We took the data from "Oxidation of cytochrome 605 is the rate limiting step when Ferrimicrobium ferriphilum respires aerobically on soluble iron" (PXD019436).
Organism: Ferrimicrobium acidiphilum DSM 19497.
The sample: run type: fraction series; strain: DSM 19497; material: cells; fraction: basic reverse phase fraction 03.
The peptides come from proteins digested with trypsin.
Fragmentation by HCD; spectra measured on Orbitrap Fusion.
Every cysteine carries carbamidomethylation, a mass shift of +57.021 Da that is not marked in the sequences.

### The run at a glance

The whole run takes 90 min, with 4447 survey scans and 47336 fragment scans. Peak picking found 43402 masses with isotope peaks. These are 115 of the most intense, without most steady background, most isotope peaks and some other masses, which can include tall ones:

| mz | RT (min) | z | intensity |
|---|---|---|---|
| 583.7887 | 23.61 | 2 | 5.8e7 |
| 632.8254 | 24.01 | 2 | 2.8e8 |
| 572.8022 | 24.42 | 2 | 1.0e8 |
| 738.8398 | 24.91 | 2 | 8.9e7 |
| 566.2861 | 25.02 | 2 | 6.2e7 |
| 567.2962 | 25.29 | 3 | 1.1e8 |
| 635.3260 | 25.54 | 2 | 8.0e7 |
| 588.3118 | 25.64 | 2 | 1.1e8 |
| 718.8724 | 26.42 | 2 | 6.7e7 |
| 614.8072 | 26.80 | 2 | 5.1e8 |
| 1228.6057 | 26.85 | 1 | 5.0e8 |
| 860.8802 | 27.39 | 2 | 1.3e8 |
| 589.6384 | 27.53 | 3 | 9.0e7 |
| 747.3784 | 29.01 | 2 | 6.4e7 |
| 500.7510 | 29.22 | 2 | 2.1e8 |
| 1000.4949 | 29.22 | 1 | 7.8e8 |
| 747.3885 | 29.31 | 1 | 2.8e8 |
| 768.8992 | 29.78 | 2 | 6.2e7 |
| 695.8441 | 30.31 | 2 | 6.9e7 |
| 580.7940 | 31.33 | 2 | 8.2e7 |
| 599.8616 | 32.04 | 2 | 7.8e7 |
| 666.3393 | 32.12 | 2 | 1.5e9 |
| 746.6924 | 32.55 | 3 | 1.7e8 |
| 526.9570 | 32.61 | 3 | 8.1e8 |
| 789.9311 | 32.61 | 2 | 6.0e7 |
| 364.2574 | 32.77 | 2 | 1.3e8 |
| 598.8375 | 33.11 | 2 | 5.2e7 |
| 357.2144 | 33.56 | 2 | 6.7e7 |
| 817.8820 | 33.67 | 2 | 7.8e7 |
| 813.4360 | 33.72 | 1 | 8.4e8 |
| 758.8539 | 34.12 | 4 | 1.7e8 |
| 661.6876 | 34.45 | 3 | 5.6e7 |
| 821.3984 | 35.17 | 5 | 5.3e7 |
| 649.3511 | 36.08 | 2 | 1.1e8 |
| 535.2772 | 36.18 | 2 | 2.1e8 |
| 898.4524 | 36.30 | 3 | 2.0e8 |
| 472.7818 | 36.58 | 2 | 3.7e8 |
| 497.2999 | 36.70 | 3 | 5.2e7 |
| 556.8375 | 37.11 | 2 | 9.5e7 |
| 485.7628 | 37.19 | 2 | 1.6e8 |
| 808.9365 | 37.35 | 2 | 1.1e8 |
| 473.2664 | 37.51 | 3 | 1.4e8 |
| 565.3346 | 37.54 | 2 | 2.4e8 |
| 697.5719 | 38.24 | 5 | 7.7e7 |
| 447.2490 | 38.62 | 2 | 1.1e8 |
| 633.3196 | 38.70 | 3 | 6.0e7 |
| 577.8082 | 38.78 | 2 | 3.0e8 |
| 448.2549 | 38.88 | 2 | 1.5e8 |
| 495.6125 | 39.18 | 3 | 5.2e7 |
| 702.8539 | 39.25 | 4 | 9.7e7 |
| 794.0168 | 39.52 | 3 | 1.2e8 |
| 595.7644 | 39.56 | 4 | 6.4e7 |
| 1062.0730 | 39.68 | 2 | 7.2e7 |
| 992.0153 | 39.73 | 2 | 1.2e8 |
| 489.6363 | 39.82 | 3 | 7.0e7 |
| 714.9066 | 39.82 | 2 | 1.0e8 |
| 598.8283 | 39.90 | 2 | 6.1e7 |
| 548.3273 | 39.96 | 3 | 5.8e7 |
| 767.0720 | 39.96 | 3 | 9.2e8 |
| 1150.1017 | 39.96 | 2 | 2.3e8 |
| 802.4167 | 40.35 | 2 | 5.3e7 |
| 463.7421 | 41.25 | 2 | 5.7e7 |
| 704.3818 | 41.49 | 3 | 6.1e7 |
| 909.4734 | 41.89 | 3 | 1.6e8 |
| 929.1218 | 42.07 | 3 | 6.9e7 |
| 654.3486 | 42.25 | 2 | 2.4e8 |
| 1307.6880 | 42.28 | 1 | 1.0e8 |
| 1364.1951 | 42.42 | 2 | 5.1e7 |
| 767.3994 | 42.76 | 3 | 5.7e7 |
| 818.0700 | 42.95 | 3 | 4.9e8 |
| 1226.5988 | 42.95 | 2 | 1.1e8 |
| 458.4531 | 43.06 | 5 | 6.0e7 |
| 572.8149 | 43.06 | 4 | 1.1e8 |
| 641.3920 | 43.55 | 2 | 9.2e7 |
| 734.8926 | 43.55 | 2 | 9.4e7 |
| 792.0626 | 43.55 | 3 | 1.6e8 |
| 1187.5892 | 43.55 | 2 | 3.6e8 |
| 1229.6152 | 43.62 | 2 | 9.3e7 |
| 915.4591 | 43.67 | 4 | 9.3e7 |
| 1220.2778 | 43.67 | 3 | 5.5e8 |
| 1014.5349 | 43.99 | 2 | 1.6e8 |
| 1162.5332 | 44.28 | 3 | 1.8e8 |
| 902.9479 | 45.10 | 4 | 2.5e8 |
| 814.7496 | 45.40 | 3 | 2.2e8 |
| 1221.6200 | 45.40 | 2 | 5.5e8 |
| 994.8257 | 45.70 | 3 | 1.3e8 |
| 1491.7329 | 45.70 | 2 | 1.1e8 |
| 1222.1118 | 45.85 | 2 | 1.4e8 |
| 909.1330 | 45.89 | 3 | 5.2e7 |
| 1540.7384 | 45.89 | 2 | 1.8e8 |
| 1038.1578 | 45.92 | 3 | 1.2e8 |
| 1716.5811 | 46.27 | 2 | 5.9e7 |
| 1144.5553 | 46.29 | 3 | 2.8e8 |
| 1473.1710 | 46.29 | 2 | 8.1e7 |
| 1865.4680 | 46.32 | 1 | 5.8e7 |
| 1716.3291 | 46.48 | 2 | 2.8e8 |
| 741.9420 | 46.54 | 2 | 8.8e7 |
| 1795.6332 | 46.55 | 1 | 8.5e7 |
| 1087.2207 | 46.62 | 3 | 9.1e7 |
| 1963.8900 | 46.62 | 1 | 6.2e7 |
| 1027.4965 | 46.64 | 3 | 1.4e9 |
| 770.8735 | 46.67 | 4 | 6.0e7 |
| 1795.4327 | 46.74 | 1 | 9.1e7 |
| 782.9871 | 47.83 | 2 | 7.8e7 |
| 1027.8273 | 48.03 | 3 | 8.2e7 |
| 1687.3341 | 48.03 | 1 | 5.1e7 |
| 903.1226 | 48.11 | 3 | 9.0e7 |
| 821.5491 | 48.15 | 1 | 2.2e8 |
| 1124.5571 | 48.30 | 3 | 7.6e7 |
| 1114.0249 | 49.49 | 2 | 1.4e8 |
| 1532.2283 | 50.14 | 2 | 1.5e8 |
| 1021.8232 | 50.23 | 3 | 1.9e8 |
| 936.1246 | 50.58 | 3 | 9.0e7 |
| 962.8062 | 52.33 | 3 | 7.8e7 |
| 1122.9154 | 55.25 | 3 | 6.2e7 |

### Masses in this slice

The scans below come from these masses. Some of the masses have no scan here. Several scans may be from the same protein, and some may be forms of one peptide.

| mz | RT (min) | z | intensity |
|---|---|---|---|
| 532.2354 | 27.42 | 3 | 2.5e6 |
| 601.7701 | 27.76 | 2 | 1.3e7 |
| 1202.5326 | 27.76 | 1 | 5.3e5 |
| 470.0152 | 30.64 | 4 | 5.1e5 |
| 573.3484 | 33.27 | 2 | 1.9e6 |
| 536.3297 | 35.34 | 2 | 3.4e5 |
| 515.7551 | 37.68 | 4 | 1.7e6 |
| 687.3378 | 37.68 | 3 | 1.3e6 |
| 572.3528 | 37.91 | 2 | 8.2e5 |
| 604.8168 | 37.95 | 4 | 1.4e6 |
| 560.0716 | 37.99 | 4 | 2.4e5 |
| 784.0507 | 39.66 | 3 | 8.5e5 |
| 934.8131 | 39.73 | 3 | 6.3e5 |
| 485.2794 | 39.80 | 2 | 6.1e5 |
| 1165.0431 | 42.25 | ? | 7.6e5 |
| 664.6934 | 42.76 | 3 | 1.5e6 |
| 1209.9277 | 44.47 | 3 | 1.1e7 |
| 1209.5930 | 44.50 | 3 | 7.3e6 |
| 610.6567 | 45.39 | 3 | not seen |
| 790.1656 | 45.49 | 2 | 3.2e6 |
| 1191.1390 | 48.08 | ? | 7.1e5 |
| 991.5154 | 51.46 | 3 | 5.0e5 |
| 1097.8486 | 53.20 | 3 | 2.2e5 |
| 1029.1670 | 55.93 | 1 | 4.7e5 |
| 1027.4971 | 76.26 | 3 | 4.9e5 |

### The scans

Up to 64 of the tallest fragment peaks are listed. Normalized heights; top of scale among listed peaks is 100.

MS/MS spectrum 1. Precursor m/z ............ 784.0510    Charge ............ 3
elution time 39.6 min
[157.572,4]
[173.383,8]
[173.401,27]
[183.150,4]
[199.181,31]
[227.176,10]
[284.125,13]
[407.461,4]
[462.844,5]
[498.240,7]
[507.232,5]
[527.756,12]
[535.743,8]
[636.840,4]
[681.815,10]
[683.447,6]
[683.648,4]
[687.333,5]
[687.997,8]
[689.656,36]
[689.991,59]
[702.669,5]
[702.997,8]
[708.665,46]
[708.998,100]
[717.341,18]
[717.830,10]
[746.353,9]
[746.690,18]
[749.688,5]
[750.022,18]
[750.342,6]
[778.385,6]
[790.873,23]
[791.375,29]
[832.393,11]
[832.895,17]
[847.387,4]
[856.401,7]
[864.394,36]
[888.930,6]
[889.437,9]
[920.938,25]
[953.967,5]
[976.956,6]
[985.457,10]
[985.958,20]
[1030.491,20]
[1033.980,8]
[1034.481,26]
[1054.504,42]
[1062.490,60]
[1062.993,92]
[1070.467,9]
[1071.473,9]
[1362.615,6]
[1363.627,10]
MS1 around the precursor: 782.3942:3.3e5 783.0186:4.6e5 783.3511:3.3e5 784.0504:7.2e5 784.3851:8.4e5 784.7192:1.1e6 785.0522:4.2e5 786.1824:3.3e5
Identified fragments: {"199.181": "a2", "227.176": "b2", "284.125": "int. GPQ[+0.9840]", "498.240": "y4", "527.756": "y9^2", "681.815": "y13^2", "689.656": "y19^3", "689.991": "y19^3 M+1", "708.665": "y20^3", "708.998": "y20^3 M+1", "717.341": "y14^2", "746.353": "y21^3", "746.690": "y21^3 M+1", "778.385": "precursor-NH3^3", "790.873": "y15^2", "791.375": "y15^2 M+1", "832.393": "y16-CH4SO^2", "832.895": "y16-CH4SO^2 M+1", "856.401": "y7", "864.394": "y16^2", "888.930": "y17-CH4SO^2", "889.437": "y17-CH4SO^2 M+1", "920.938": "y17^2", "976.956": "y18-NH3^2", "985.457": "y18^2", "985.958": "y18^2 M+1", "1030.491": "y20-CH4SO^2", "1033.980": "y19^2", "1054.504": "y9", "1062.490": "y20^2", "1062.993": "y20^2 M+1", "1362.615": "y13"}
Putative IDs:
#1 LLGPQ[+0.9840]LM[+15.9949]FAGGGHPTTAWYGMK, 0.98
Source protein: Prolipoprotein diacylglyceryl transferase (lgt, A0A0D8FWM8)

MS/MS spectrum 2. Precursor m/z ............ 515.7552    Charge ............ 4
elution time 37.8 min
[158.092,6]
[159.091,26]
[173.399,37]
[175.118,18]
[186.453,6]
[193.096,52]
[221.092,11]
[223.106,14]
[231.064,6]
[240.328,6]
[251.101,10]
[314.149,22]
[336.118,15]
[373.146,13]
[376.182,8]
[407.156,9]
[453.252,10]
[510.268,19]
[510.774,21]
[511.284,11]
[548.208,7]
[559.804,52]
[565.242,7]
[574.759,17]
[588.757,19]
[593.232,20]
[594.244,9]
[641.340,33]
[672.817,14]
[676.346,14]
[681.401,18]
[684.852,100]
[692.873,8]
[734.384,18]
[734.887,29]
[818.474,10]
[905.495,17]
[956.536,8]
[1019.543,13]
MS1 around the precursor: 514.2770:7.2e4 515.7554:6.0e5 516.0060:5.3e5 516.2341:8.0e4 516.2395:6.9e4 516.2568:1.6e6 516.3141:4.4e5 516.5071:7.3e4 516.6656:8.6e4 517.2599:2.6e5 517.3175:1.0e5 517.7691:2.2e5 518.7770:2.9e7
Identified fragments: {"159.091": "Imm-W", "193.096": "a2", "221.092": "b2", "223.106": "int. SY-CO", "251.101": "int. SY", "336.118": "b3", "407.156": "b4", "453.252": "y9^2", "510.268": "y10^2", "510.774": "y10^2 M+1", "559.804": "y11^2", "565.242": "a5", "593.232": "b5", "641.340": "y12^2", "676.346": "y13-NH3^2", "681.401": "y7", "684.852": "y13^2", "734.384": "y14^2", "734.887": "y14^2 M+1", "818.474": "y8", "905.495": "y9", "1019.543": "y10"}
Putative IDs:
#1 GYN[+0.9840]AWVSYVNSHGGLLGHK, 0.98
Source protein: Leucine-binding protein domain-containing protein (FEAC_09740, A0A0D8FYA6)

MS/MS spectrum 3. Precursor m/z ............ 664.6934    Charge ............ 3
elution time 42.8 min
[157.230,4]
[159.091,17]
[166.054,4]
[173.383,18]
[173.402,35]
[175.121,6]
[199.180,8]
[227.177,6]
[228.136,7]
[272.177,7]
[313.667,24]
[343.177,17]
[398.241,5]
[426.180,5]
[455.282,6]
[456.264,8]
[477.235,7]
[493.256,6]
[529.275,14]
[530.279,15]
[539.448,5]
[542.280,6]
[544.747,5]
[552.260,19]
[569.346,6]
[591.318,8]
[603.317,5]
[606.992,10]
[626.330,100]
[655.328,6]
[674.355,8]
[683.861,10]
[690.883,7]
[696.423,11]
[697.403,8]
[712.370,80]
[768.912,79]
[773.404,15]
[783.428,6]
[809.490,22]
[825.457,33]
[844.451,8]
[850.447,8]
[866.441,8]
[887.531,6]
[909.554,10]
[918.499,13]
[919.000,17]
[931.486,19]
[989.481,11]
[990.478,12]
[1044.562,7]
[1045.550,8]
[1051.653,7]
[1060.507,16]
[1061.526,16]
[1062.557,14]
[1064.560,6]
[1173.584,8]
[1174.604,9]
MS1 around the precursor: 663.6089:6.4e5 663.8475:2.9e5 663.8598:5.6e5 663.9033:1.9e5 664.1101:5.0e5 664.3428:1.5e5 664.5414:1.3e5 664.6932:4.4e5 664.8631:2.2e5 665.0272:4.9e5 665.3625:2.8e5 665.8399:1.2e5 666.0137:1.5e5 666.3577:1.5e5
Identified fragments: {"159.091": "Imm-W", "175.121": "y1", "228.136": "int. LGG", "343.177": "b3", "456.264": "b4", "569.346": "b5", "591.318": "y11^2", "603.317": "y5", "674.355": "y6", "683.861": "y14^2", "712.370": "y15^2", "768.912": "y16^2", "825.457": "y17^2", "844.451": "y8", "918.499": "y18^2", "919.000": "y18^2 M+1", "931.486": "y9", "1044.562": "y10"}
Putative IDs:
#1 GVWLLGGGAHLSGLAGELER, 0.99
Source protein: Rod shape-determining protein MreB (mreB2, A0A0D8FV60)

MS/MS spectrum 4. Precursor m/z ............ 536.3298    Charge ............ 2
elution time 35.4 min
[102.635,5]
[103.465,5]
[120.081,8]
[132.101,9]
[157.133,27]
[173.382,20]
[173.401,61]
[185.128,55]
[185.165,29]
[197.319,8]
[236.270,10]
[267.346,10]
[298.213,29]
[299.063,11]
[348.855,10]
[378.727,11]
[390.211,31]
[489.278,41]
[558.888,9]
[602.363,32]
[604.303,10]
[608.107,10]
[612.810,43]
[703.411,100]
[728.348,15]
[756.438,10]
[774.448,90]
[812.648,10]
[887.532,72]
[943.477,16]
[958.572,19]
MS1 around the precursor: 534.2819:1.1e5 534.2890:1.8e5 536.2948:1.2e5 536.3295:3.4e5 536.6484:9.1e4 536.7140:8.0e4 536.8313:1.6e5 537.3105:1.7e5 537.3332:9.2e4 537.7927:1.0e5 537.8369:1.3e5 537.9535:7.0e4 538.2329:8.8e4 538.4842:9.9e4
Identified fragments: {"157.133": "a2", "185.128": "b2", "298.213": "b3", "378.727": "y7-H2O^2", "390.211": "y3", "489.278": "y4", "602.363": "y5", "703.411": "y6", "756.438": "y7-H2O", "774.448": "y7", "887.532": "y8", "958.572": "y9"}
Putative IDs:
#1 LALATLVSQR, 0.99
Source protein: Putative ABC transporter ATP-binding protein YheS (yheS, A0A0D8FYT7)

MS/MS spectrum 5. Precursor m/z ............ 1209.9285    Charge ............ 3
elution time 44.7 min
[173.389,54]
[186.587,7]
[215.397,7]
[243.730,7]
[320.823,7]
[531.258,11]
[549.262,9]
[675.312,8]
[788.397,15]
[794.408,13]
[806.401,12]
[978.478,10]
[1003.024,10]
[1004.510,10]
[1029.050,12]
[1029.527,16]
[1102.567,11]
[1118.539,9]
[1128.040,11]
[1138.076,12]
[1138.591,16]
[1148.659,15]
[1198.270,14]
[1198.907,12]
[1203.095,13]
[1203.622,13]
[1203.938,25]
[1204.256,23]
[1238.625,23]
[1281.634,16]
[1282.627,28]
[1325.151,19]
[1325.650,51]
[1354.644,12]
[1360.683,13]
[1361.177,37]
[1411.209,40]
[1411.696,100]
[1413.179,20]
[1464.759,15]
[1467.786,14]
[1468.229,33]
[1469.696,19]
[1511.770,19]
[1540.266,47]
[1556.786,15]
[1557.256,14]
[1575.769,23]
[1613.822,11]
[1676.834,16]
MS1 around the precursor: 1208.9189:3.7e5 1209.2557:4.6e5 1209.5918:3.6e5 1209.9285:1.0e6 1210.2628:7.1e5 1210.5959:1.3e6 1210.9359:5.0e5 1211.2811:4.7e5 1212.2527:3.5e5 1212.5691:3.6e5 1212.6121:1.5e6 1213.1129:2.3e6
Identified fragments: {"531.258": "b6-H2O", "549.262": "b6", "675.312": "b8-H2O", "788.397": "b9-H2O", "806.401": "b9", "978.478": "b11", "1029.527": "y20^2", "1138.591": "y22^2", "1203.095": "y23^2", "1203.938": "precursor-H2O^3", "1204.256": "precursor-NH3^3", "1238.625": "y24^2", "1325.650": "y26^2", "1361.177": "y27^2", "1411.696": "y28^2", "1468.229": "y29^2", "1511.770": "y30^2", "1540.266": "y31^2", "1575.769": "y32^2"}
Putative IDs:
#1 LYGGSAGSITASSAEAFGTGEVLAQ[+0.9840]AVQATHSFNQAK, 0.20
#2 LYGGSAGSITASSAEAFGTGEVLAQAVQATHSFNQ[+0.9840]AK, 0.20
#3 LYGGSAGSITASSAEAFGTGEVLAQAVQ[+0.9840]ATHSFNQAK, 0.20
#4 LYGGSAGSITASSAEAFGTGEVLAQAVQATHSFN[+0.9840]QAK, 0.15
Source protein: Leucine-binding protein domain-containing protein (FEAC_09740, A0A0D8FYA6), if the peptide is right

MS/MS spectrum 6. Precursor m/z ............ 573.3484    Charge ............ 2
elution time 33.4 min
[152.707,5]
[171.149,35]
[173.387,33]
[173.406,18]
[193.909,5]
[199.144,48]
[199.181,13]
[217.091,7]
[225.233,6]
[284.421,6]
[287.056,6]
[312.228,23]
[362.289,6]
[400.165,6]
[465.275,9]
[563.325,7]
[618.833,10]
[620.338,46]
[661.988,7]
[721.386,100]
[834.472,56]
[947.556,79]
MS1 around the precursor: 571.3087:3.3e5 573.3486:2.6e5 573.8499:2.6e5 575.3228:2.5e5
Identified fragments: {"171.149": "a2", "199.144": "b2", "312.228": "b3", "465.275": "y9-H2O^2", "620.338": "y6", "721.386": "y7", "834.472": "y8", "947.556": "y9"}
Putative IDs:
#1 VVLLTGSLSTR, 0.99
Source protein: NADH-quinone oxidoreductase subunit H (nqo8, A0A0D8FWK4)

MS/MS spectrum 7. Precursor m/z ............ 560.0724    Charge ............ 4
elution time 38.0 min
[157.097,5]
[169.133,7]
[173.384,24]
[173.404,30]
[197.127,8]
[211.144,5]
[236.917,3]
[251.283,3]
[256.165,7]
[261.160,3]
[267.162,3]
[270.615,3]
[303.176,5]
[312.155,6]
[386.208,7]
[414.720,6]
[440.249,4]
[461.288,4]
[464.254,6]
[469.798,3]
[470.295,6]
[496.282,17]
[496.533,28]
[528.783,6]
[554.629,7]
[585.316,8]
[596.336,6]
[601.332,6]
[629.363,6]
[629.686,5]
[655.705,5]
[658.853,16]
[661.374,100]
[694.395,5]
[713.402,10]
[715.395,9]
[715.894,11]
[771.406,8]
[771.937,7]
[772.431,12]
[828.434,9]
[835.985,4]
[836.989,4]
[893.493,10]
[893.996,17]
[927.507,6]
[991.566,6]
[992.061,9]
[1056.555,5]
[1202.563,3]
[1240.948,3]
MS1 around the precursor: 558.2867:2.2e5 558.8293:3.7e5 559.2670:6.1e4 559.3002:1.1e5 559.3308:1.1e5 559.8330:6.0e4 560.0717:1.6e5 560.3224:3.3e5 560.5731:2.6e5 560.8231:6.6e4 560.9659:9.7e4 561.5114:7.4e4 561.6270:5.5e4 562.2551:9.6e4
Identified fragments: {"157.097": "b2", "169.133": "int. VP-CO", "197.127": "int. VP", "256.165": "b3", "261.160": "int. LF", "303.176": "y2", "312.155": "int. PVD", "386.208": "y6^2", "414.720": "y7^2", "440.249": "int. PVDK", "461.288": "b9^2", "464.254": "y8^2", "470.295": "int. DKIL", "496.282": "y17^4", "496.533": "y17^4 M+1", "528.783": "y9^2", "585.316": "y10^2", "658.853": "y11^2", "661.374": "y17^3", "694.395": "y18^3", "713.402": "y19^3", "715.395": "y12^2", "715.894": "y12^2 M+1", "771.406": "y6", "771.937": "y13^2", "828.434": "y7", "835.985": "y14^2", "893.493": "y15^2", "893.996": "y15^2 M+1", "927.507": "y8", "991.566": "y17^2", "992.061": "y17^2 M+1", "1056.555": "y9"}
Putative IDs:
#1 VGVPVDKILFIEVGPNKEQR, 0.99
Source protein: ATP-binding protein (FEAC_18530, A0A0D8FTV0)

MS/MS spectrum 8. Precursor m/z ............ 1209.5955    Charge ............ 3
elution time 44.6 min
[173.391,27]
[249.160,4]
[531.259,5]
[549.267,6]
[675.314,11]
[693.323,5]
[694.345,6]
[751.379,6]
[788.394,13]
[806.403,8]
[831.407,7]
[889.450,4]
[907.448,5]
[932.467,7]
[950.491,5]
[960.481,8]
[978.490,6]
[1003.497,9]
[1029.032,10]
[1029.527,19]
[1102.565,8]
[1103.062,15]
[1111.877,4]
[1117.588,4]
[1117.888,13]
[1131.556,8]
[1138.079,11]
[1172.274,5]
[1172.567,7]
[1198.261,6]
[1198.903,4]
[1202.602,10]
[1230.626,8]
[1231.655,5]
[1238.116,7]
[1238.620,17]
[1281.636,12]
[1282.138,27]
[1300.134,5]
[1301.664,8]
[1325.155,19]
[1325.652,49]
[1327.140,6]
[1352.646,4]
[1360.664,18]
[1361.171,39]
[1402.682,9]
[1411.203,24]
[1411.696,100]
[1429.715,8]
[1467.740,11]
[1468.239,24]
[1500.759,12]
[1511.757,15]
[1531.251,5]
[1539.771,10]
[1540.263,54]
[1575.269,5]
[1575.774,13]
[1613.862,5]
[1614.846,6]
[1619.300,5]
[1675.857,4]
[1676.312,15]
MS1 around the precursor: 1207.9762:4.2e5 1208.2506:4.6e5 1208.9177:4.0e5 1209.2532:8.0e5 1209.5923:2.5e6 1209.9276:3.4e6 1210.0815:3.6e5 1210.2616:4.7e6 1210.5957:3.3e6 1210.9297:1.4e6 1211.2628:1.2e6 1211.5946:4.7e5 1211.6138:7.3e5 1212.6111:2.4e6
Identified fragments: {"249.160": "a2", "531.259": "b6-H2O", "549.267": "b6", "675.314": "b8-H2O", "693.323": "b8", "694.345": "y6", "788.394": "b9-H2O", "806.403": "b9", "831.407": "y7", "889.450": "b10-H2O", "907.448": "b10", "932.467": "y8", "950.491": "a11", "960.481": "b11-H2O", "978.490": "b11", "1003.497": "y9", "1029.032": "y20^2", "1029.527": "y20^2 M+1", "1102.565": "y21^2", "1103.062": "y21^2 M+1", "1131.556": "y10", "1138.079": "y22^2", "1202.602": "y23^2", "1230.626": "y11", "1238.116": "y24^2", "1238.620": "y24^2 M+1", "1281.636": "y25^2", "1282.138": "y25^2 M+1", "1301.664": "y12", "1325.155": "y26^2", "1325.652": "y26^2 M+1", "1352.646": "b15", "1360.664": "y27^2", "1361.171": "y27^2 M+1", "1402.682": "y28-NH3^2", "1411.203": "y28^2", "1411.696": "y13-H2O", "1429.715": "y13", "1467.740": "y29^2", "1468.239": "y29^2 M+1", "1500.759": "y14", "1531.251": "y31-NH3^2", "1539.771": "y31^2", "1575.269": "y32^2", "1575.774": "b33-NH3^2", "1613.862": "y15"}
Putative IDs:
#1 LYGGSAGSITASSAEAFGTGEVLAQAVQATHSFNQAK, 0.99
Source protein: Leucine-binding protein domain-containing protein (FEAC_09740, A0A0D8FYA6)

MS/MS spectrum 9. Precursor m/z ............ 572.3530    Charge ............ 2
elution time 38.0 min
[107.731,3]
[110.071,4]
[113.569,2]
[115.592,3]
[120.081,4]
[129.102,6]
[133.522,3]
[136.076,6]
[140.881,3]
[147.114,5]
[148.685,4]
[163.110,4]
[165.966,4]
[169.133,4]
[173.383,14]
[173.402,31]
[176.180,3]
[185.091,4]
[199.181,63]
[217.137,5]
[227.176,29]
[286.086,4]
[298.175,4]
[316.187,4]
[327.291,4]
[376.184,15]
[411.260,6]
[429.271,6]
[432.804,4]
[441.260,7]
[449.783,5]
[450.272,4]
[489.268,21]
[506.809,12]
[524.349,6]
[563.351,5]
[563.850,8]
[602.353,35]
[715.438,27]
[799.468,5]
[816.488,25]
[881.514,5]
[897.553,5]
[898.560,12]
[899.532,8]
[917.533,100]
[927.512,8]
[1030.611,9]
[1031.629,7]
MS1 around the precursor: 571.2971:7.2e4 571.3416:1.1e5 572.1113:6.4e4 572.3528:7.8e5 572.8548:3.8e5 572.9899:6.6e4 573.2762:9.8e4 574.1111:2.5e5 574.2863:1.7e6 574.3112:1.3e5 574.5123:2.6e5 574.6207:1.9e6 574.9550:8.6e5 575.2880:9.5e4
Identified fragments: {"129.102": "y1-H2O", "147.114": "y1", "199.181": "a2", "227.176": "b2", "298.175": "int. LTT-H2O", "316.187": "int. LTT", "376.184": "y3", "411.260": "b4-H2O", "429.271": "b4", "489.268": "y4", "506.809": "y9-H2O^2", "524.349": "b5-H2O", "563.351": "precursor-H2O^2", "602.353": "y5", "715.438": "y6", "816.488": "y7", "899.532": "y8-H2O", "917.533": "y8", "1030.611": "y9"}
Putative IDs:
#1 LLTTILLNDK, 0.99
Source protein: Pvc16 N-terminal domain-containing protein (FEAC_27450, A0A0D8FQE4)

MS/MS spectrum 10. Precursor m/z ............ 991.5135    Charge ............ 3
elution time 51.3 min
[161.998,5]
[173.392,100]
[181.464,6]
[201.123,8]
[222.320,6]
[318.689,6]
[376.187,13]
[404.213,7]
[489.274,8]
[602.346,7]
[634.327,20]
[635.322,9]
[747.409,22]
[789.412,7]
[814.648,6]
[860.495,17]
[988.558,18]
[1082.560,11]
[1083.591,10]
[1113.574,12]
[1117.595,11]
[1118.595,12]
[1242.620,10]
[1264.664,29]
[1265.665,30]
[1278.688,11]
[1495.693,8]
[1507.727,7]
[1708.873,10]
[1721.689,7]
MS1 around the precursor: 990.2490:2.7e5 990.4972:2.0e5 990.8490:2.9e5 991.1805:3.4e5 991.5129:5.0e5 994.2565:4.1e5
Identified fragments: {"201.123": "a2", "376.187": "b3", "404.213": "y4", "489.274": "b4", "602.346": "b5", "634.327": "y6", "747.409": "y7", "860.495": "y8", "988.558": "y9", "1082.560": "b10", "1117.595": "y10", "1118.595": "y10 M+1", "1264.664": "y11", "1265.665": "y11 M+1", "1278.688": "b12", "1507.727": "b14"}
Putative IDs:
#1 DIFLLQSHAGPVNDSIFEQLIMVDAAK as its M+1 isotope, 0.98
Source protein: Ribose-phosphate pyrophosphokinase (prs, A0A0D8FVT9)

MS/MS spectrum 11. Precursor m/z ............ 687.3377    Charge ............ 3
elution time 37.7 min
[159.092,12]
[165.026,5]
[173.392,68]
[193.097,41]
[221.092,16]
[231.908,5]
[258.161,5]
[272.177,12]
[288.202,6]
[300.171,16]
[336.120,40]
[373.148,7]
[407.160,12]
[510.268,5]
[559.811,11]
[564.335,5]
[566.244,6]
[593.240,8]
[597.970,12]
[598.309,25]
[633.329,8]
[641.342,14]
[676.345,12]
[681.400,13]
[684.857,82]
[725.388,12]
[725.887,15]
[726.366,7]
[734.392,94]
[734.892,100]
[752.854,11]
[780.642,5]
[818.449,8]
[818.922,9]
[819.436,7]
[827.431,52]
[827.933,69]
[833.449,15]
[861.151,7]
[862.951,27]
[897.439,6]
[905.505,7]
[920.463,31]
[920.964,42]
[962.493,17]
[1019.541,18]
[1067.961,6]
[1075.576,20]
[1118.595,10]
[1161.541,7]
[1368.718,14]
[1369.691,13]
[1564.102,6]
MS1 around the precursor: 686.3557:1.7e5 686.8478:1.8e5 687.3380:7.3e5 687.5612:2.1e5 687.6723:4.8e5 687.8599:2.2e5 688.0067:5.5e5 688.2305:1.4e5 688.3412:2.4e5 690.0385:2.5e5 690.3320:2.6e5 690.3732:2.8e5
The same neutral mass as scan 2, in a different charge state and at about the same time. Recurring here: scan 2's y7, y9, y10, y10^2, y11^2, y12^2, y13^2 and y14^2.
Identified fragments: {"159.092": "Imm-W", "193.097": "a2", "221.092": "b2", "336.120": "b3", "407.160": "b4", "510.268": "y10^2", "559.811": "y11^2", "593.240": "b5", "641.342": "y12^2", "676.345": "y13-NH3^2", "681.400": "y7", "684.857": "y13^2", "725.388": "y14-H2O^2", "725.887": "y14-NH3^2", "734.392": "y14^2", "734.892": "y14^2 M+1", "818.449": "y8", "818.922": "y15-NH3^2", "827.431": "y15^2", "827.933": "y15^2 M+1", "862.951": "y16^2", "905.505": "y9", "920.463": "y17^2", "920.964": "y17^2 M+1", "1019.541": "y10", "1118.595": "y11", "1368.718": "y13"}
Putative IDs:
#1 GYN[+0.9840]AWVSYVNSHGGLLGHK, 0.99
Source protein: Leucine-binding protein domain-containing protein (FEAC_09740, A0A0D8FYA6)

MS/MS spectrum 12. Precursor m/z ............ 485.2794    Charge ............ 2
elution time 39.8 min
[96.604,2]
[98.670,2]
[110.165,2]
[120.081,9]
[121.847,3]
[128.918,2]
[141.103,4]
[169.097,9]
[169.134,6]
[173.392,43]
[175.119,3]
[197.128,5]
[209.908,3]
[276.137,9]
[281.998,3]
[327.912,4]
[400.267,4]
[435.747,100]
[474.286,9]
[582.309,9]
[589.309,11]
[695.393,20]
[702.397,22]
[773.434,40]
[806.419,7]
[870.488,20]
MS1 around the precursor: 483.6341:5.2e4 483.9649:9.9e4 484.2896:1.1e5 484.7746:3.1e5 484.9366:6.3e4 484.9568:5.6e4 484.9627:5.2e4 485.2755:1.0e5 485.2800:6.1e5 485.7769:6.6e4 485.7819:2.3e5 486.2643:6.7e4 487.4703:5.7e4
Identified fragments: {"141.103": "int. PA-CO", "169.097": "int. PA", "169.134": "a2", "175.119": "y1", "197.128": "b2", "435.747": "y7^2", "474.286": "y3", "589.309": "y4", "702.397": "y5", "773.434": "y6", "870.488": "y7"}
Putative IDs:
#1 VPALDWLR, 0.99
Source protein: L-threonylcarbamoyladenylate synthase (ywlC, A0A0D8FWA2)

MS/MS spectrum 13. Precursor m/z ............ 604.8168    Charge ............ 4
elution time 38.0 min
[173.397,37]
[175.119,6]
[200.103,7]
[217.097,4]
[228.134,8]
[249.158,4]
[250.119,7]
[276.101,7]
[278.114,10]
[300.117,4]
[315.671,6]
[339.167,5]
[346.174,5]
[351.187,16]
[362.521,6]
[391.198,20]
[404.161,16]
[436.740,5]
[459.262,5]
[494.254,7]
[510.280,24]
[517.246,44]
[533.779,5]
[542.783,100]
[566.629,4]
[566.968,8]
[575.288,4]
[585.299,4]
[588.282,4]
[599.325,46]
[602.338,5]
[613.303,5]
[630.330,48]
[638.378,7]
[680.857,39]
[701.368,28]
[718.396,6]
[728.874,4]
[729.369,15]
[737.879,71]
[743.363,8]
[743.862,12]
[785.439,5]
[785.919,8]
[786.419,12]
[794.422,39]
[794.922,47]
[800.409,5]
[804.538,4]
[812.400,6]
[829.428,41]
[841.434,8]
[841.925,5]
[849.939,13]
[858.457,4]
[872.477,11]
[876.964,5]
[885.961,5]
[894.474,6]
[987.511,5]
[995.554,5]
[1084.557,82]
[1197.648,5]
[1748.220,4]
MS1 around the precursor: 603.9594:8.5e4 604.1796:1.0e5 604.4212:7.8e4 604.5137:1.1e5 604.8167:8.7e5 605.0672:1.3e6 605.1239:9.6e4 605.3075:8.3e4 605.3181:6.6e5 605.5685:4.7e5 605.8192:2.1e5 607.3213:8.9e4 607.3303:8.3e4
Identified fragments: {"175.119": "y1", "200.103": "int. AQ", "228.134": "int. LN", "250.119": "int. NY-CO", "276.101": "b2", "278.114": "int. NY", "391.198": "int. LNY", "404.161": "b3", "436.740": "y7^2", "494.254": "y8^2", "510.280": "y4", "517.246": "b4", "533.779": "y9-H2O^2", "542.783": "y9^2", "575.288": "int. PDSFK", "599.325": "y10^2", "602.338": "a5", "613.303": "b5-NH3", "630.330": "b5", "638.378": "y5", "680.857": "y11^2", "701.368": "b6", "728.874": "y12-H2O^2", "729.369": "y12-NH3^2", "737.879": "y12^2", "785.439": "y6", "794.422": "y13^2", "794.922": "y13^2 M+1", "812.400": "b7-NH3", "829.428": "b7", "849.939": "y14-NH3^2", "858.457": "y14^2", "872.477": "y7", "987.511": "y8", "1084.557": "y9", "1197.648": "y10"}
Putative IDs:
#1 M[+15.9949]QQLLAQLNYLPDSFKPTHR, 0.99
Source protein: L,D-transpeptidase catalytic domain (FEAC_15050, A0A0D8FTX7)

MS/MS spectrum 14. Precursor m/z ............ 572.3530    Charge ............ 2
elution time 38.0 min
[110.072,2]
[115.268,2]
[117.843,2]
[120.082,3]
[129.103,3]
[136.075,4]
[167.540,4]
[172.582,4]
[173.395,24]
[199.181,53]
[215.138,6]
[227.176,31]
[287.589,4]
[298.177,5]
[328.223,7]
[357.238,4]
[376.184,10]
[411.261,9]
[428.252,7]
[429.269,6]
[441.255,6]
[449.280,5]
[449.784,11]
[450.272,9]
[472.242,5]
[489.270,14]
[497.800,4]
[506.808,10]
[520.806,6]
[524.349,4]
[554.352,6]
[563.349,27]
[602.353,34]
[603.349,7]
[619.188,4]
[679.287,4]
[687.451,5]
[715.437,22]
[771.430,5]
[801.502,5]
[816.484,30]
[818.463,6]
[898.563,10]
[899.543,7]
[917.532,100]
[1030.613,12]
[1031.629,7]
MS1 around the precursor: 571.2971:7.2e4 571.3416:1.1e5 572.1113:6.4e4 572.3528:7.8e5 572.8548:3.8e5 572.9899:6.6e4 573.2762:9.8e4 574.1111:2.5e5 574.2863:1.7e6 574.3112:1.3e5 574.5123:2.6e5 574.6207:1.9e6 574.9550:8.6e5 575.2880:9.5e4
The same precursor as scan 9 and at about the same time. The peaks in common include scan 9's b4, y3, y4, y5, y6, y7, y8 and y9.
Identified fragments: {"129.103": "y1-H2O", "199.181": "a2", "215.138": "int. LT", "227.176": "b2", "328.223": "b3", "376.184": "y3", "411.261": "b4-H2O", "429.269": "b4", "472.242": "y4-NH3", "489.270": "y4", "506.808": "y9-H2O^2", "524.349": "b5-H2O", "563.349": "precursor-H2O^2", "602.353": "y5", "715.437": "y6", "816.484": "y7", "917.532": "y8", "1030.613": "y9"}
Putative IDs:
#1 LLTTILLNDK, 0.99
Source protein: Pvc16 N-terminal domain-containing protein (FEAC_27450, A0A0D8FQE4)

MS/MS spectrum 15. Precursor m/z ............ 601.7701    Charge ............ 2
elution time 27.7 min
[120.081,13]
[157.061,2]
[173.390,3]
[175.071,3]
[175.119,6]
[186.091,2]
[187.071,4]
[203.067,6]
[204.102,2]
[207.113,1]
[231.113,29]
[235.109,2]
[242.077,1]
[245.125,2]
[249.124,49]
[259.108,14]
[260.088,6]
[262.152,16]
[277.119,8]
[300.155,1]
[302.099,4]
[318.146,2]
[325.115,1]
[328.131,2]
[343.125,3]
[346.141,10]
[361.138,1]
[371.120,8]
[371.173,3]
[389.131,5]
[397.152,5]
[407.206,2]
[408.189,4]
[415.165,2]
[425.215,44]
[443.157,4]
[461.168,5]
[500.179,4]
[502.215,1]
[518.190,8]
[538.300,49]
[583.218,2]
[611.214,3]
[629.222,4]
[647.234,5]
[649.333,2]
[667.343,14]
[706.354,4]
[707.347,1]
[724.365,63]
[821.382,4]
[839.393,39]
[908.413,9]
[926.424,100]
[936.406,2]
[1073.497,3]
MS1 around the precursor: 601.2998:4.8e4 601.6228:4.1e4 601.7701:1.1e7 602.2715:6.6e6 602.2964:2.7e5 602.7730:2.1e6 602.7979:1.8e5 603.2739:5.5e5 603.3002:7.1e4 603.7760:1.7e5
Identified fragments: {"120.081": "Imm-F", "175.071": "int. SD-CO", "175.119": "y1", "187.071": "int. GE", "203.067": "int. SD", "207.113": "int. FS-CO", "235.109": "int. FS", "242.077": "int. SDG-H2O", "245.125": "y2-NH3", "249.124": "a2", "259.108": "b2-H2O", "260.088": "int. SDG", "262.152": "y2", "277.119": "b2", "300.155": "int. GEI", "302.099": "int. DGE", "346.141": "b3-H2O", "389.131": "int. SDGE", "407.206": "y3-H2O", "408.189": "y3-NH3", "425.215": "y3", "461.168": "b4-H2O", "518.190": "b5-H2O", "538.300": "y4", "647.234": "b6-H2O", "649.333": "y5-H2O", "667.343": "y5", "706.354": "y6-H2O", "724.365": "y6", "821.382": "y7-H2O", "839.393": "y7", "908.413": "y8-H2O", "926.424": "y8", "1073.497": "y9"}
Putative IDs:
#1 EFSDGEIYSR, 0.99
Source protein: Ribose-phosphate pyrophosphokinase (prs, A0A0D8FVT9)

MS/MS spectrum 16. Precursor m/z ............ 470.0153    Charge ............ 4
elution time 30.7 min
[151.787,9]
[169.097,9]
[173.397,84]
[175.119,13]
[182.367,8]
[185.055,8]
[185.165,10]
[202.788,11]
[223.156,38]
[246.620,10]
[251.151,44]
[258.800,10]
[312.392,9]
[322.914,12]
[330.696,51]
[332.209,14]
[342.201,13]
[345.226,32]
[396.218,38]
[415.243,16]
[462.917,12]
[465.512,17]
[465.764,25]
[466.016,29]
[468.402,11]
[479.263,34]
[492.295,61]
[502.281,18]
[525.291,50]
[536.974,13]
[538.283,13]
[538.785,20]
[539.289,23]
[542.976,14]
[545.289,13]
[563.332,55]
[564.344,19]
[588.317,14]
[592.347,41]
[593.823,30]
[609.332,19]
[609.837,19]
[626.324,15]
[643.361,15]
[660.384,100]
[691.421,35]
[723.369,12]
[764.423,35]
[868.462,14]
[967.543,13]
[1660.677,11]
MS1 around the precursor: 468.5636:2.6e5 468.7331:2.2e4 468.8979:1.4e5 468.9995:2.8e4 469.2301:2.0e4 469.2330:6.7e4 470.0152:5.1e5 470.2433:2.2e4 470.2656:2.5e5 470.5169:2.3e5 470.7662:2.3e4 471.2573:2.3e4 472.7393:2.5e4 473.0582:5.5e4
Identified fragments: {"169.097": "int. PA", "175.119": "y1", "223.156": "a2", "251.151": "b2", "330.696": "y6^2", "332.209": "b3-H2O", "342.201": "int. LVE", "345.226": "y3", "396.218": "y11^3", "465.512": "precursor-H2O^4", "465.764": "precursor-NH3^4", "466.016": "precursor-NH3^4 M+1", "479.263": "b4", "492.295": "y4", "525.291": "y10^2", "542.976": "y15^3", "545.289": "b10^2", "563.332": "y5", "592.347": "b5", "593.823": "y11^2", "609.332": "b11^2", "609.837": "b11^2 M+1", "643.361": "y12^2", "660.384": "y6", "691.421": "b6", "764.423": "y14^2"}
Putative IDs:
#1 HLVELVHSSSKPAFLGR, 0.99
Source protein: L-glutamate gamma-semialdehyde dehydrogenase (rocA1, A0A0D8FXG3)

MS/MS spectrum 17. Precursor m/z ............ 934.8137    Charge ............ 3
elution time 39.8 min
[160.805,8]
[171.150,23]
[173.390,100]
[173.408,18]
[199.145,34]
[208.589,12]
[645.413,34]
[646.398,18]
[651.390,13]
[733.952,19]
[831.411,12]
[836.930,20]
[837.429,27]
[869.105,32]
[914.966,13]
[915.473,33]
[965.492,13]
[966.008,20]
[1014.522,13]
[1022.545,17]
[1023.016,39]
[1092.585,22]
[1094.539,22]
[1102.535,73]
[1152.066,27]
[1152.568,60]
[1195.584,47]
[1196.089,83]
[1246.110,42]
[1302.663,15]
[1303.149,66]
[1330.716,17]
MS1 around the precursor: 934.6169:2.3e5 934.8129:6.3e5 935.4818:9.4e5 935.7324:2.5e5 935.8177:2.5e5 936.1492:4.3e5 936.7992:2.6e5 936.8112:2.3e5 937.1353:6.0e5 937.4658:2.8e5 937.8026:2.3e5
Identified fragments: {"171.150": "a2", "199.145": "b2", "645.413": "y5", "836.930": "y15^2", "837.429": "y15^2 M+1", "914.966": "y17^2", "965.492": "y18^2", "1092.585": "y9", "1102.535": "y20^2", "1152.066": "y21^2", "1152.568": "y21^2 M+1", "1195.584": "y22^2", "1196.089": "y22^2 M+1", "1246.110": "y23^2", "1302.663": "y24^2"}
Putative IDs:
#1 VVLTSVCNTGVGADVTHAGTW[+31.9898]PIFLR, 0.35
Source protein: L,D-transpeptidase catalytic domain (FEAC_15050, A0A0D8FTX7), if the peptide is right

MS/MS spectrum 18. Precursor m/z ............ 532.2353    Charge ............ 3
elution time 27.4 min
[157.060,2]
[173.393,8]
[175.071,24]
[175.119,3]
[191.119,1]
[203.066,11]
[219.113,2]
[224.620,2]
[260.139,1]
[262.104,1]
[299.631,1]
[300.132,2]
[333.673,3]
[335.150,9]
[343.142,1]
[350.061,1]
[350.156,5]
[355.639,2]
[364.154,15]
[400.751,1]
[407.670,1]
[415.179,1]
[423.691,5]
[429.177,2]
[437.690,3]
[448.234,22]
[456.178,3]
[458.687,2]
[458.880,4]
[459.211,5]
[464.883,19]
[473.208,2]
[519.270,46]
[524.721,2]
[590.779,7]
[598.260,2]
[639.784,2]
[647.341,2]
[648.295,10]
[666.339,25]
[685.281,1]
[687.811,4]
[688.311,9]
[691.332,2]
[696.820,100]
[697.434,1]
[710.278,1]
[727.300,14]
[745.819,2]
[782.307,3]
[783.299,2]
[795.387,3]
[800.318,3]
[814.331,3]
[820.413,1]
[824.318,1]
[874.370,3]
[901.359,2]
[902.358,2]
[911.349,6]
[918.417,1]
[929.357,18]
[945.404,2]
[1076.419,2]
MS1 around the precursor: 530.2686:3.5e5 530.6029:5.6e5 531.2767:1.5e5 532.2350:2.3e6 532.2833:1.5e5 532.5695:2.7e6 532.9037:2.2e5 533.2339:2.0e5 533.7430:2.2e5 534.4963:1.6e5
Identified fragments: {"175.071": "a2", "175.119": "y1", "191.119": "int. FA-CO", "203.066": "b2", "219.113": "int. FA", "224.620": "y3^2", "260.139": "y4^2", "333.673": "y5^2", "335.150": "y2", "448.234": "y3", "456.178": "b8-H2O^2", "464.883": "y11^3", "519.270": "y4", "590.779": "y9^2", "598.260": "int. PDRDN", "639.784": "y10-NH3^2", "648.295": "y10^2", "666.339": "y5", "687.811": "y11-H2O^2", "688.311": "y11-NH3^2", "696.820": "y11^2", "727.300": "int. PDRDNE", "782.307": "b7-H2O", "795.387": "y6", "800.318": "b7", "901.359": "a8", "902.358": "a8 M+1", "911.349": "b8-H2O", "929.357": "b8", "1076.419": "b9"}
Putative IDs:
#1 DSPDRDNEFALCR, 0.99
Source protein: Uncharacterized protein (FEAC_20050, A0A0D8FSM5)

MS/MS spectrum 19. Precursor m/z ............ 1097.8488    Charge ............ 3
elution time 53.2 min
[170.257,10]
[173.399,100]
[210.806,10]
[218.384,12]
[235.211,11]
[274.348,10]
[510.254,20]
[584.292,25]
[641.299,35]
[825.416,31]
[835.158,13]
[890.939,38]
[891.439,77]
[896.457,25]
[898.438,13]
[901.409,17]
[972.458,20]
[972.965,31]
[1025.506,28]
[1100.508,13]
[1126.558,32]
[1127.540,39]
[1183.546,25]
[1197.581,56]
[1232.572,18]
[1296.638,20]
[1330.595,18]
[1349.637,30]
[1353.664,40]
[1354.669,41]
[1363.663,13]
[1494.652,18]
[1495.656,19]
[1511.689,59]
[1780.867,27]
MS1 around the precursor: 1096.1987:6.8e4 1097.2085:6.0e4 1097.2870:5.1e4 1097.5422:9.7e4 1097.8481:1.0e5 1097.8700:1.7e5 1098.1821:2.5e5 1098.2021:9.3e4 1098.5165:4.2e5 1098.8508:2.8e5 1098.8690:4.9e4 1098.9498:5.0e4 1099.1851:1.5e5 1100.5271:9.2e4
Identified fragments: {"510.254": "y4", "641.299": "y5", "825.416": "y7", "890.939": "y17^2", "891.439": "y17^2 M+1", "896.457": "y8", "901.409": "b8", "972.458": "y18^2", "972.965": "y18^2 M+1", "1025.506": "y9", "1100.508": "b10", "1126.558": "y10", "1183.546": "b11-H2O", "1197.581": "y11", "1296.638": "y12", "1330.595": "b12-H2O", "1353.664": "y13", "1354.669": "y13 M+1", "1494.652": "b13-NH3", "1495.656": "b13-NH3 M+1", "1511.689": "b13", "1780.867": "y17"}
Putative IDs:
#1 WSNEPSSLQATFYPGSWGVATQ[+0.9840]AAIMSFEK, 0.90
Source protein: L,D-transpeptidase catalytic domain (FEAC_15050, A0A0D8FTX7)

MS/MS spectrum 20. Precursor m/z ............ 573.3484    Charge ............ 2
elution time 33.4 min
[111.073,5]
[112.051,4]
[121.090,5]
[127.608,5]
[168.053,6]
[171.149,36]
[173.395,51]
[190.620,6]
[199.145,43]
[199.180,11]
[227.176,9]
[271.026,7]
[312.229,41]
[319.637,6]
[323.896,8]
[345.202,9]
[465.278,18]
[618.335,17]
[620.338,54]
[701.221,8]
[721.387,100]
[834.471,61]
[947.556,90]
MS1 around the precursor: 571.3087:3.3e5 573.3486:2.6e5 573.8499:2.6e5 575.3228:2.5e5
Same precursor as scan 6 and at about the same time. Shared peaks include scan 6's b2, b3, y6, y7, y8 and y9.
Identified fragments: {"171.149": "a2", "199.145": "b2", "199.180": "int. LL-CO", "227.176": "int. LL", "312.229": "b3", "465.278": "y9-H2O^2", "620.338": "y6", "721.387": "y7", "834.471": "y8", "947.556": "y9"}
Putative IDs:
#1 VVLLTGSLSTR, 0.90
Source protein: NADH-quinone oxidoreductase subunit H (nqo8, A0A0D8FWK4)

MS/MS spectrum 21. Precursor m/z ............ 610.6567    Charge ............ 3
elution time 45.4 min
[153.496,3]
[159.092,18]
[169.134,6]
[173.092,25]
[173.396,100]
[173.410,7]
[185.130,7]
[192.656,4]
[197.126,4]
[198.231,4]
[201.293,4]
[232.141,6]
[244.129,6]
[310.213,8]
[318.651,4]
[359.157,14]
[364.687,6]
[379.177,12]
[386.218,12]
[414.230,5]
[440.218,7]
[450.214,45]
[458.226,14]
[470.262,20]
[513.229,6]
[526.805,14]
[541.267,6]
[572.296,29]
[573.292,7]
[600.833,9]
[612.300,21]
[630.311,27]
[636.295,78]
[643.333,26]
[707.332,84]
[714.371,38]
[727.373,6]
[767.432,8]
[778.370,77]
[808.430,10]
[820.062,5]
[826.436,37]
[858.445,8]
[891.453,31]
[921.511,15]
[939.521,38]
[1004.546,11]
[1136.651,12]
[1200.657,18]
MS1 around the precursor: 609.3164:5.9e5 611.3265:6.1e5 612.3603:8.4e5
Identified fragments: {"159.092": "Imm-W", "173.092": "b2", "185.130": "int. LA", "232.141": "y2", "244.129": "b3", "310.213": "int. PVL", "318.651": "y5^2", "359.157": "b4", "379.177": "y3", "386.218": "y4-CH4SO", "440.218": "b5-H2O", "450.214": "y4", "458.226": "b5", "541.267": "b6-H2O", "572.296": "y5-CH4SO", "600.833": "y11^2", "612.300": "b7-H2O", "630.311": "b7", "636.295": "y5", "643.333": "y6-CH4SO", "707.332": "y6", "714.371": "y7-CH4SO", "778.370": "y7", "808.430": "b9-H2O", "826.436": "b9", "891.453": "y8", "921.511": "b10-H2O", "939.521": "b10", "1004.546": "y9", "1200.657": "y11"}
Putative IDs:
#1 TAADVTAPVLLAAWAM[+15.9949]GR, 0.99
Source protein: Prolipoprotein diacylglyceryl transferase (lgt, A0A0D8FWM8)

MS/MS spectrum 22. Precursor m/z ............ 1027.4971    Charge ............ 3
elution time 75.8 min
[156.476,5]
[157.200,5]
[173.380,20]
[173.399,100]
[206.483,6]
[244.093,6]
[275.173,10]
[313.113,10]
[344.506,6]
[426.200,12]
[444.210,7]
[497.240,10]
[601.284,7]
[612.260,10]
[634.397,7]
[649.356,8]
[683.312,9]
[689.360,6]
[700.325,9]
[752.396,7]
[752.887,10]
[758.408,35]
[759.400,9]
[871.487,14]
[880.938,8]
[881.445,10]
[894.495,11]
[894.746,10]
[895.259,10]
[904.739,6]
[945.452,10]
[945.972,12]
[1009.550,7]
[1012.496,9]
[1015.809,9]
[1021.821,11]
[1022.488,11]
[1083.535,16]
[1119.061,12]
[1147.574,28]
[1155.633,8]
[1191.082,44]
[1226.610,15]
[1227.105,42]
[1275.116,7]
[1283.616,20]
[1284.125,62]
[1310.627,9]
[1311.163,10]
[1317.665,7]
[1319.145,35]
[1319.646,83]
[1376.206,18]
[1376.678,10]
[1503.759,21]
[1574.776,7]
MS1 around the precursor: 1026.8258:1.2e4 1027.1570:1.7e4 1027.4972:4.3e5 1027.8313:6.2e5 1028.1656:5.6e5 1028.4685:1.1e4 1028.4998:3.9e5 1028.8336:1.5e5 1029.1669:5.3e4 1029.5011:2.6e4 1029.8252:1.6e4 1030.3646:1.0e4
Identified fragments: no assignments
Putative IDs: unassigned

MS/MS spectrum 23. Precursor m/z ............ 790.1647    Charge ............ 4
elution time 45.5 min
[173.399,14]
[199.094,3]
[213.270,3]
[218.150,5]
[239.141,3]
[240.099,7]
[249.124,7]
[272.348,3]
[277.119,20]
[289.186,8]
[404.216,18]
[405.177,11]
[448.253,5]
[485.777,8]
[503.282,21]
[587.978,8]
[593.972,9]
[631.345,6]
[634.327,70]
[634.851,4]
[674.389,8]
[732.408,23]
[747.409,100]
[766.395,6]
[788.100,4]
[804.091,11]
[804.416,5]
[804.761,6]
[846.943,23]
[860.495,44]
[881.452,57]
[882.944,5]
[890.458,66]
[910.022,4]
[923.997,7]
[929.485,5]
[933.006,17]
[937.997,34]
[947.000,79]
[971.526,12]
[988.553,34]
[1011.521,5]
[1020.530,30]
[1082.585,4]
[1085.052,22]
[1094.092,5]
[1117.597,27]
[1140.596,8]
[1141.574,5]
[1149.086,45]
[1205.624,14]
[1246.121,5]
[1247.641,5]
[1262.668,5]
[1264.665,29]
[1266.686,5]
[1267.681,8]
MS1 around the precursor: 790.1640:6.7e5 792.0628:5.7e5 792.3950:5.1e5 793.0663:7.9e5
Identified fragments: {"218.150": "y2", "249.124": "int. FE-CO", "277.119": "int. FE", "289.186": "y3", "404.216": "y4", "405.177": "int. FEQ", "485.777": "y9-H2O^2", "503.282": "y5", "593.972": "b17^3", "634.327": "y6", "674.389": "b6", "732.408": "b14^2", "747.409": "y7", "766.395": "b21^3", "804.091": "b22^3", "846.943": "b16^2", "860.495": "y8", "881.452": "b17-H2O^2", "890.458": "b17^2", "937.997": "b18-H2O^2", "947.000": "b18^2", "971.526": "y9-NH3", "988.553": "y9", "1011.521": "b19-H2O^2", "1020.530": "b19^2", "1085.052": "b20^2", "1117.597": "y10", "1149.086": "b21^2", "1205.624": "b22^2", "1247.641": "y11-NH3", "1264.665": "y11", "1267.681": "b12"}
Putative IDs:
#1 GKDIFLLQSHAGPVNDSIFEQLIMVDAAK as its M+1 isotope, 0.99
Source protein: Ribose-phosphate pyrophosphokinase (prs, A0A0D8FVT9)

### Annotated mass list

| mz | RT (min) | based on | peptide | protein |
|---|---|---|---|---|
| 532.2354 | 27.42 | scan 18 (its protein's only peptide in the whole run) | DSPDRDNEFALCR | Uncharacterized protein (A0A0D8FSM5) (rests on one peptide) |
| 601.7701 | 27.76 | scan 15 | EFSDGEIYSR | prs |
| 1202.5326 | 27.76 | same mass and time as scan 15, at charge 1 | EFSDGEIYSR | prs |
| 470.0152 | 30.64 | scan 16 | HLVELVHSSSKPAFLGR | rocA1 |
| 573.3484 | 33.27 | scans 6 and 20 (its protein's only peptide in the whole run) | VVLLTGSLSTR | nqo8 (rests on one peptide) |
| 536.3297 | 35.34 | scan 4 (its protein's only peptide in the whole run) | LALATLVSQR | yheS (rests on one peptide) |
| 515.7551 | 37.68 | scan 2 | GYN[+0.9840]AWVSYVNSHGGLLGHK | Leucine-binding protein domain-containing protein (A0A0D8FYA6) |
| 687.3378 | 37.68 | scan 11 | GYN[+0.9840]AWVSYVNSHGGLLGHK | Leucine-binding protein domain-containing protein (A0A0D8FYA6) |
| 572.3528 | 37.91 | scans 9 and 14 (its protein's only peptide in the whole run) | LLTTILLNDK | Pvc16 N-terminal domain-containing protein (A0A0D8FQE4) (rests on one peptide) |
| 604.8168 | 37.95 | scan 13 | M[+15.9949]QQLLAQLNYLPDSFKPTHR | L,D-transpeptidase catalytic domain (A0A0D8FTX7) |
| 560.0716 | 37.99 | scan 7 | VGVPVDKILFIEVGPNKEQR | ATP-binding protein (A0A0D8FTV0) |
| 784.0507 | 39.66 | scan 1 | LLGPQ[+0.9840]LM[+15.9949]FAGGGHPTTAWYGMK | lgt |
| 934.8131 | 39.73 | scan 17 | VVLTSVCNTGVGADVTHAGTW[+31.9898]PIFLR (only a guess) | L,D-transpeptidase catalytic domain (A0A0D8FTX7), if the peptide is right |
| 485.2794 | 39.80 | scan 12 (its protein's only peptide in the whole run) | VPALDWLR | ywlC (rests on one peptide) |
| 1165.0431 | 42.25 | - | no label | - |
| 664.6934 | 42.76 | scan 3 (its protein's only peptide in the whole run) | GVWLLGGGAHLSGLAGELER | mreB2 (rests on one peptide) |
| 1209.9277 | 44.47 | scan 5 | LYGGSAGSITASSAEAFGTGEVLAQ[+0.9840]AVQATHSFNQAK (only a guess) | Leucine-binding protein domain-containing protein (A0A0D8FYA6), if the peptide is right |
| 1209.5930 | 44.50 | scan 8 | LYGGSAGSITASSAEAFGTGEVLAQAVQATHSFNQAK | Leucine-binding protein domain-containing protein (A0A0D8FYA6) |
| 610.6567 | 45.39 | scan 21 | TAADVTAPVLLAAWAM[+15.9949]GR | lgt |
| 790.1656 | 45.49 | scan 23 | GKDIFLLQSHAGPVNDSIFEQLIMVDAAK as its M+1 isotope | prs |
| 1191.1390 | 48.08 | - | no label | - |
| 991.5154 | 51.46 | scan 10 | DIFLLQSHAGPVNDSIFEQLIMVDAAK as its M+1 isotope | prs |
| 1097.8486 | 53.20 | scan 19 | WSNEPSSLQATFYPGSWGVATQ[+0.9840]AAIMSFEK | L,D-transpeptidase catalytic domain (A0A0D8FTX7) |
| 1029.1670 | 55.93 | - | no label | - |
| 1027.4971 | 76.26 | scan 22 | no label | - |

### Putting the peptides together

- Scans 1 and 21: 2 peptides of Prolipoprotein diacylglyceryl transferase (lgt, A0A0D8FWM8). These scans cover residues 117-156 of its 270 residues.
- Scans 2, 8 and 11: 2 peptides of Leucine-binding protein domain-containing protein (FEAC_09740, A0A0D8FYA6). These scans cover residues 77-95 and 328-364 of its 428 residues. Scan 5 may belong here too.
- Scans 10, 15 and 23: 3 peptides of Ribose-phosphate pyrophosphokinase (prs, A0A0D8FVT9). These scans cover residues 39-48 and 55-83 of its 323 residues.
- Scans 13 and 19: 2 peptides of L,D-transpeptidase catalytic domain (FEAC_15050, A0A0D8FTX7). These scans cover residues 151-170 and 189-218 of its 369 residues. Scan 17 may belong here too.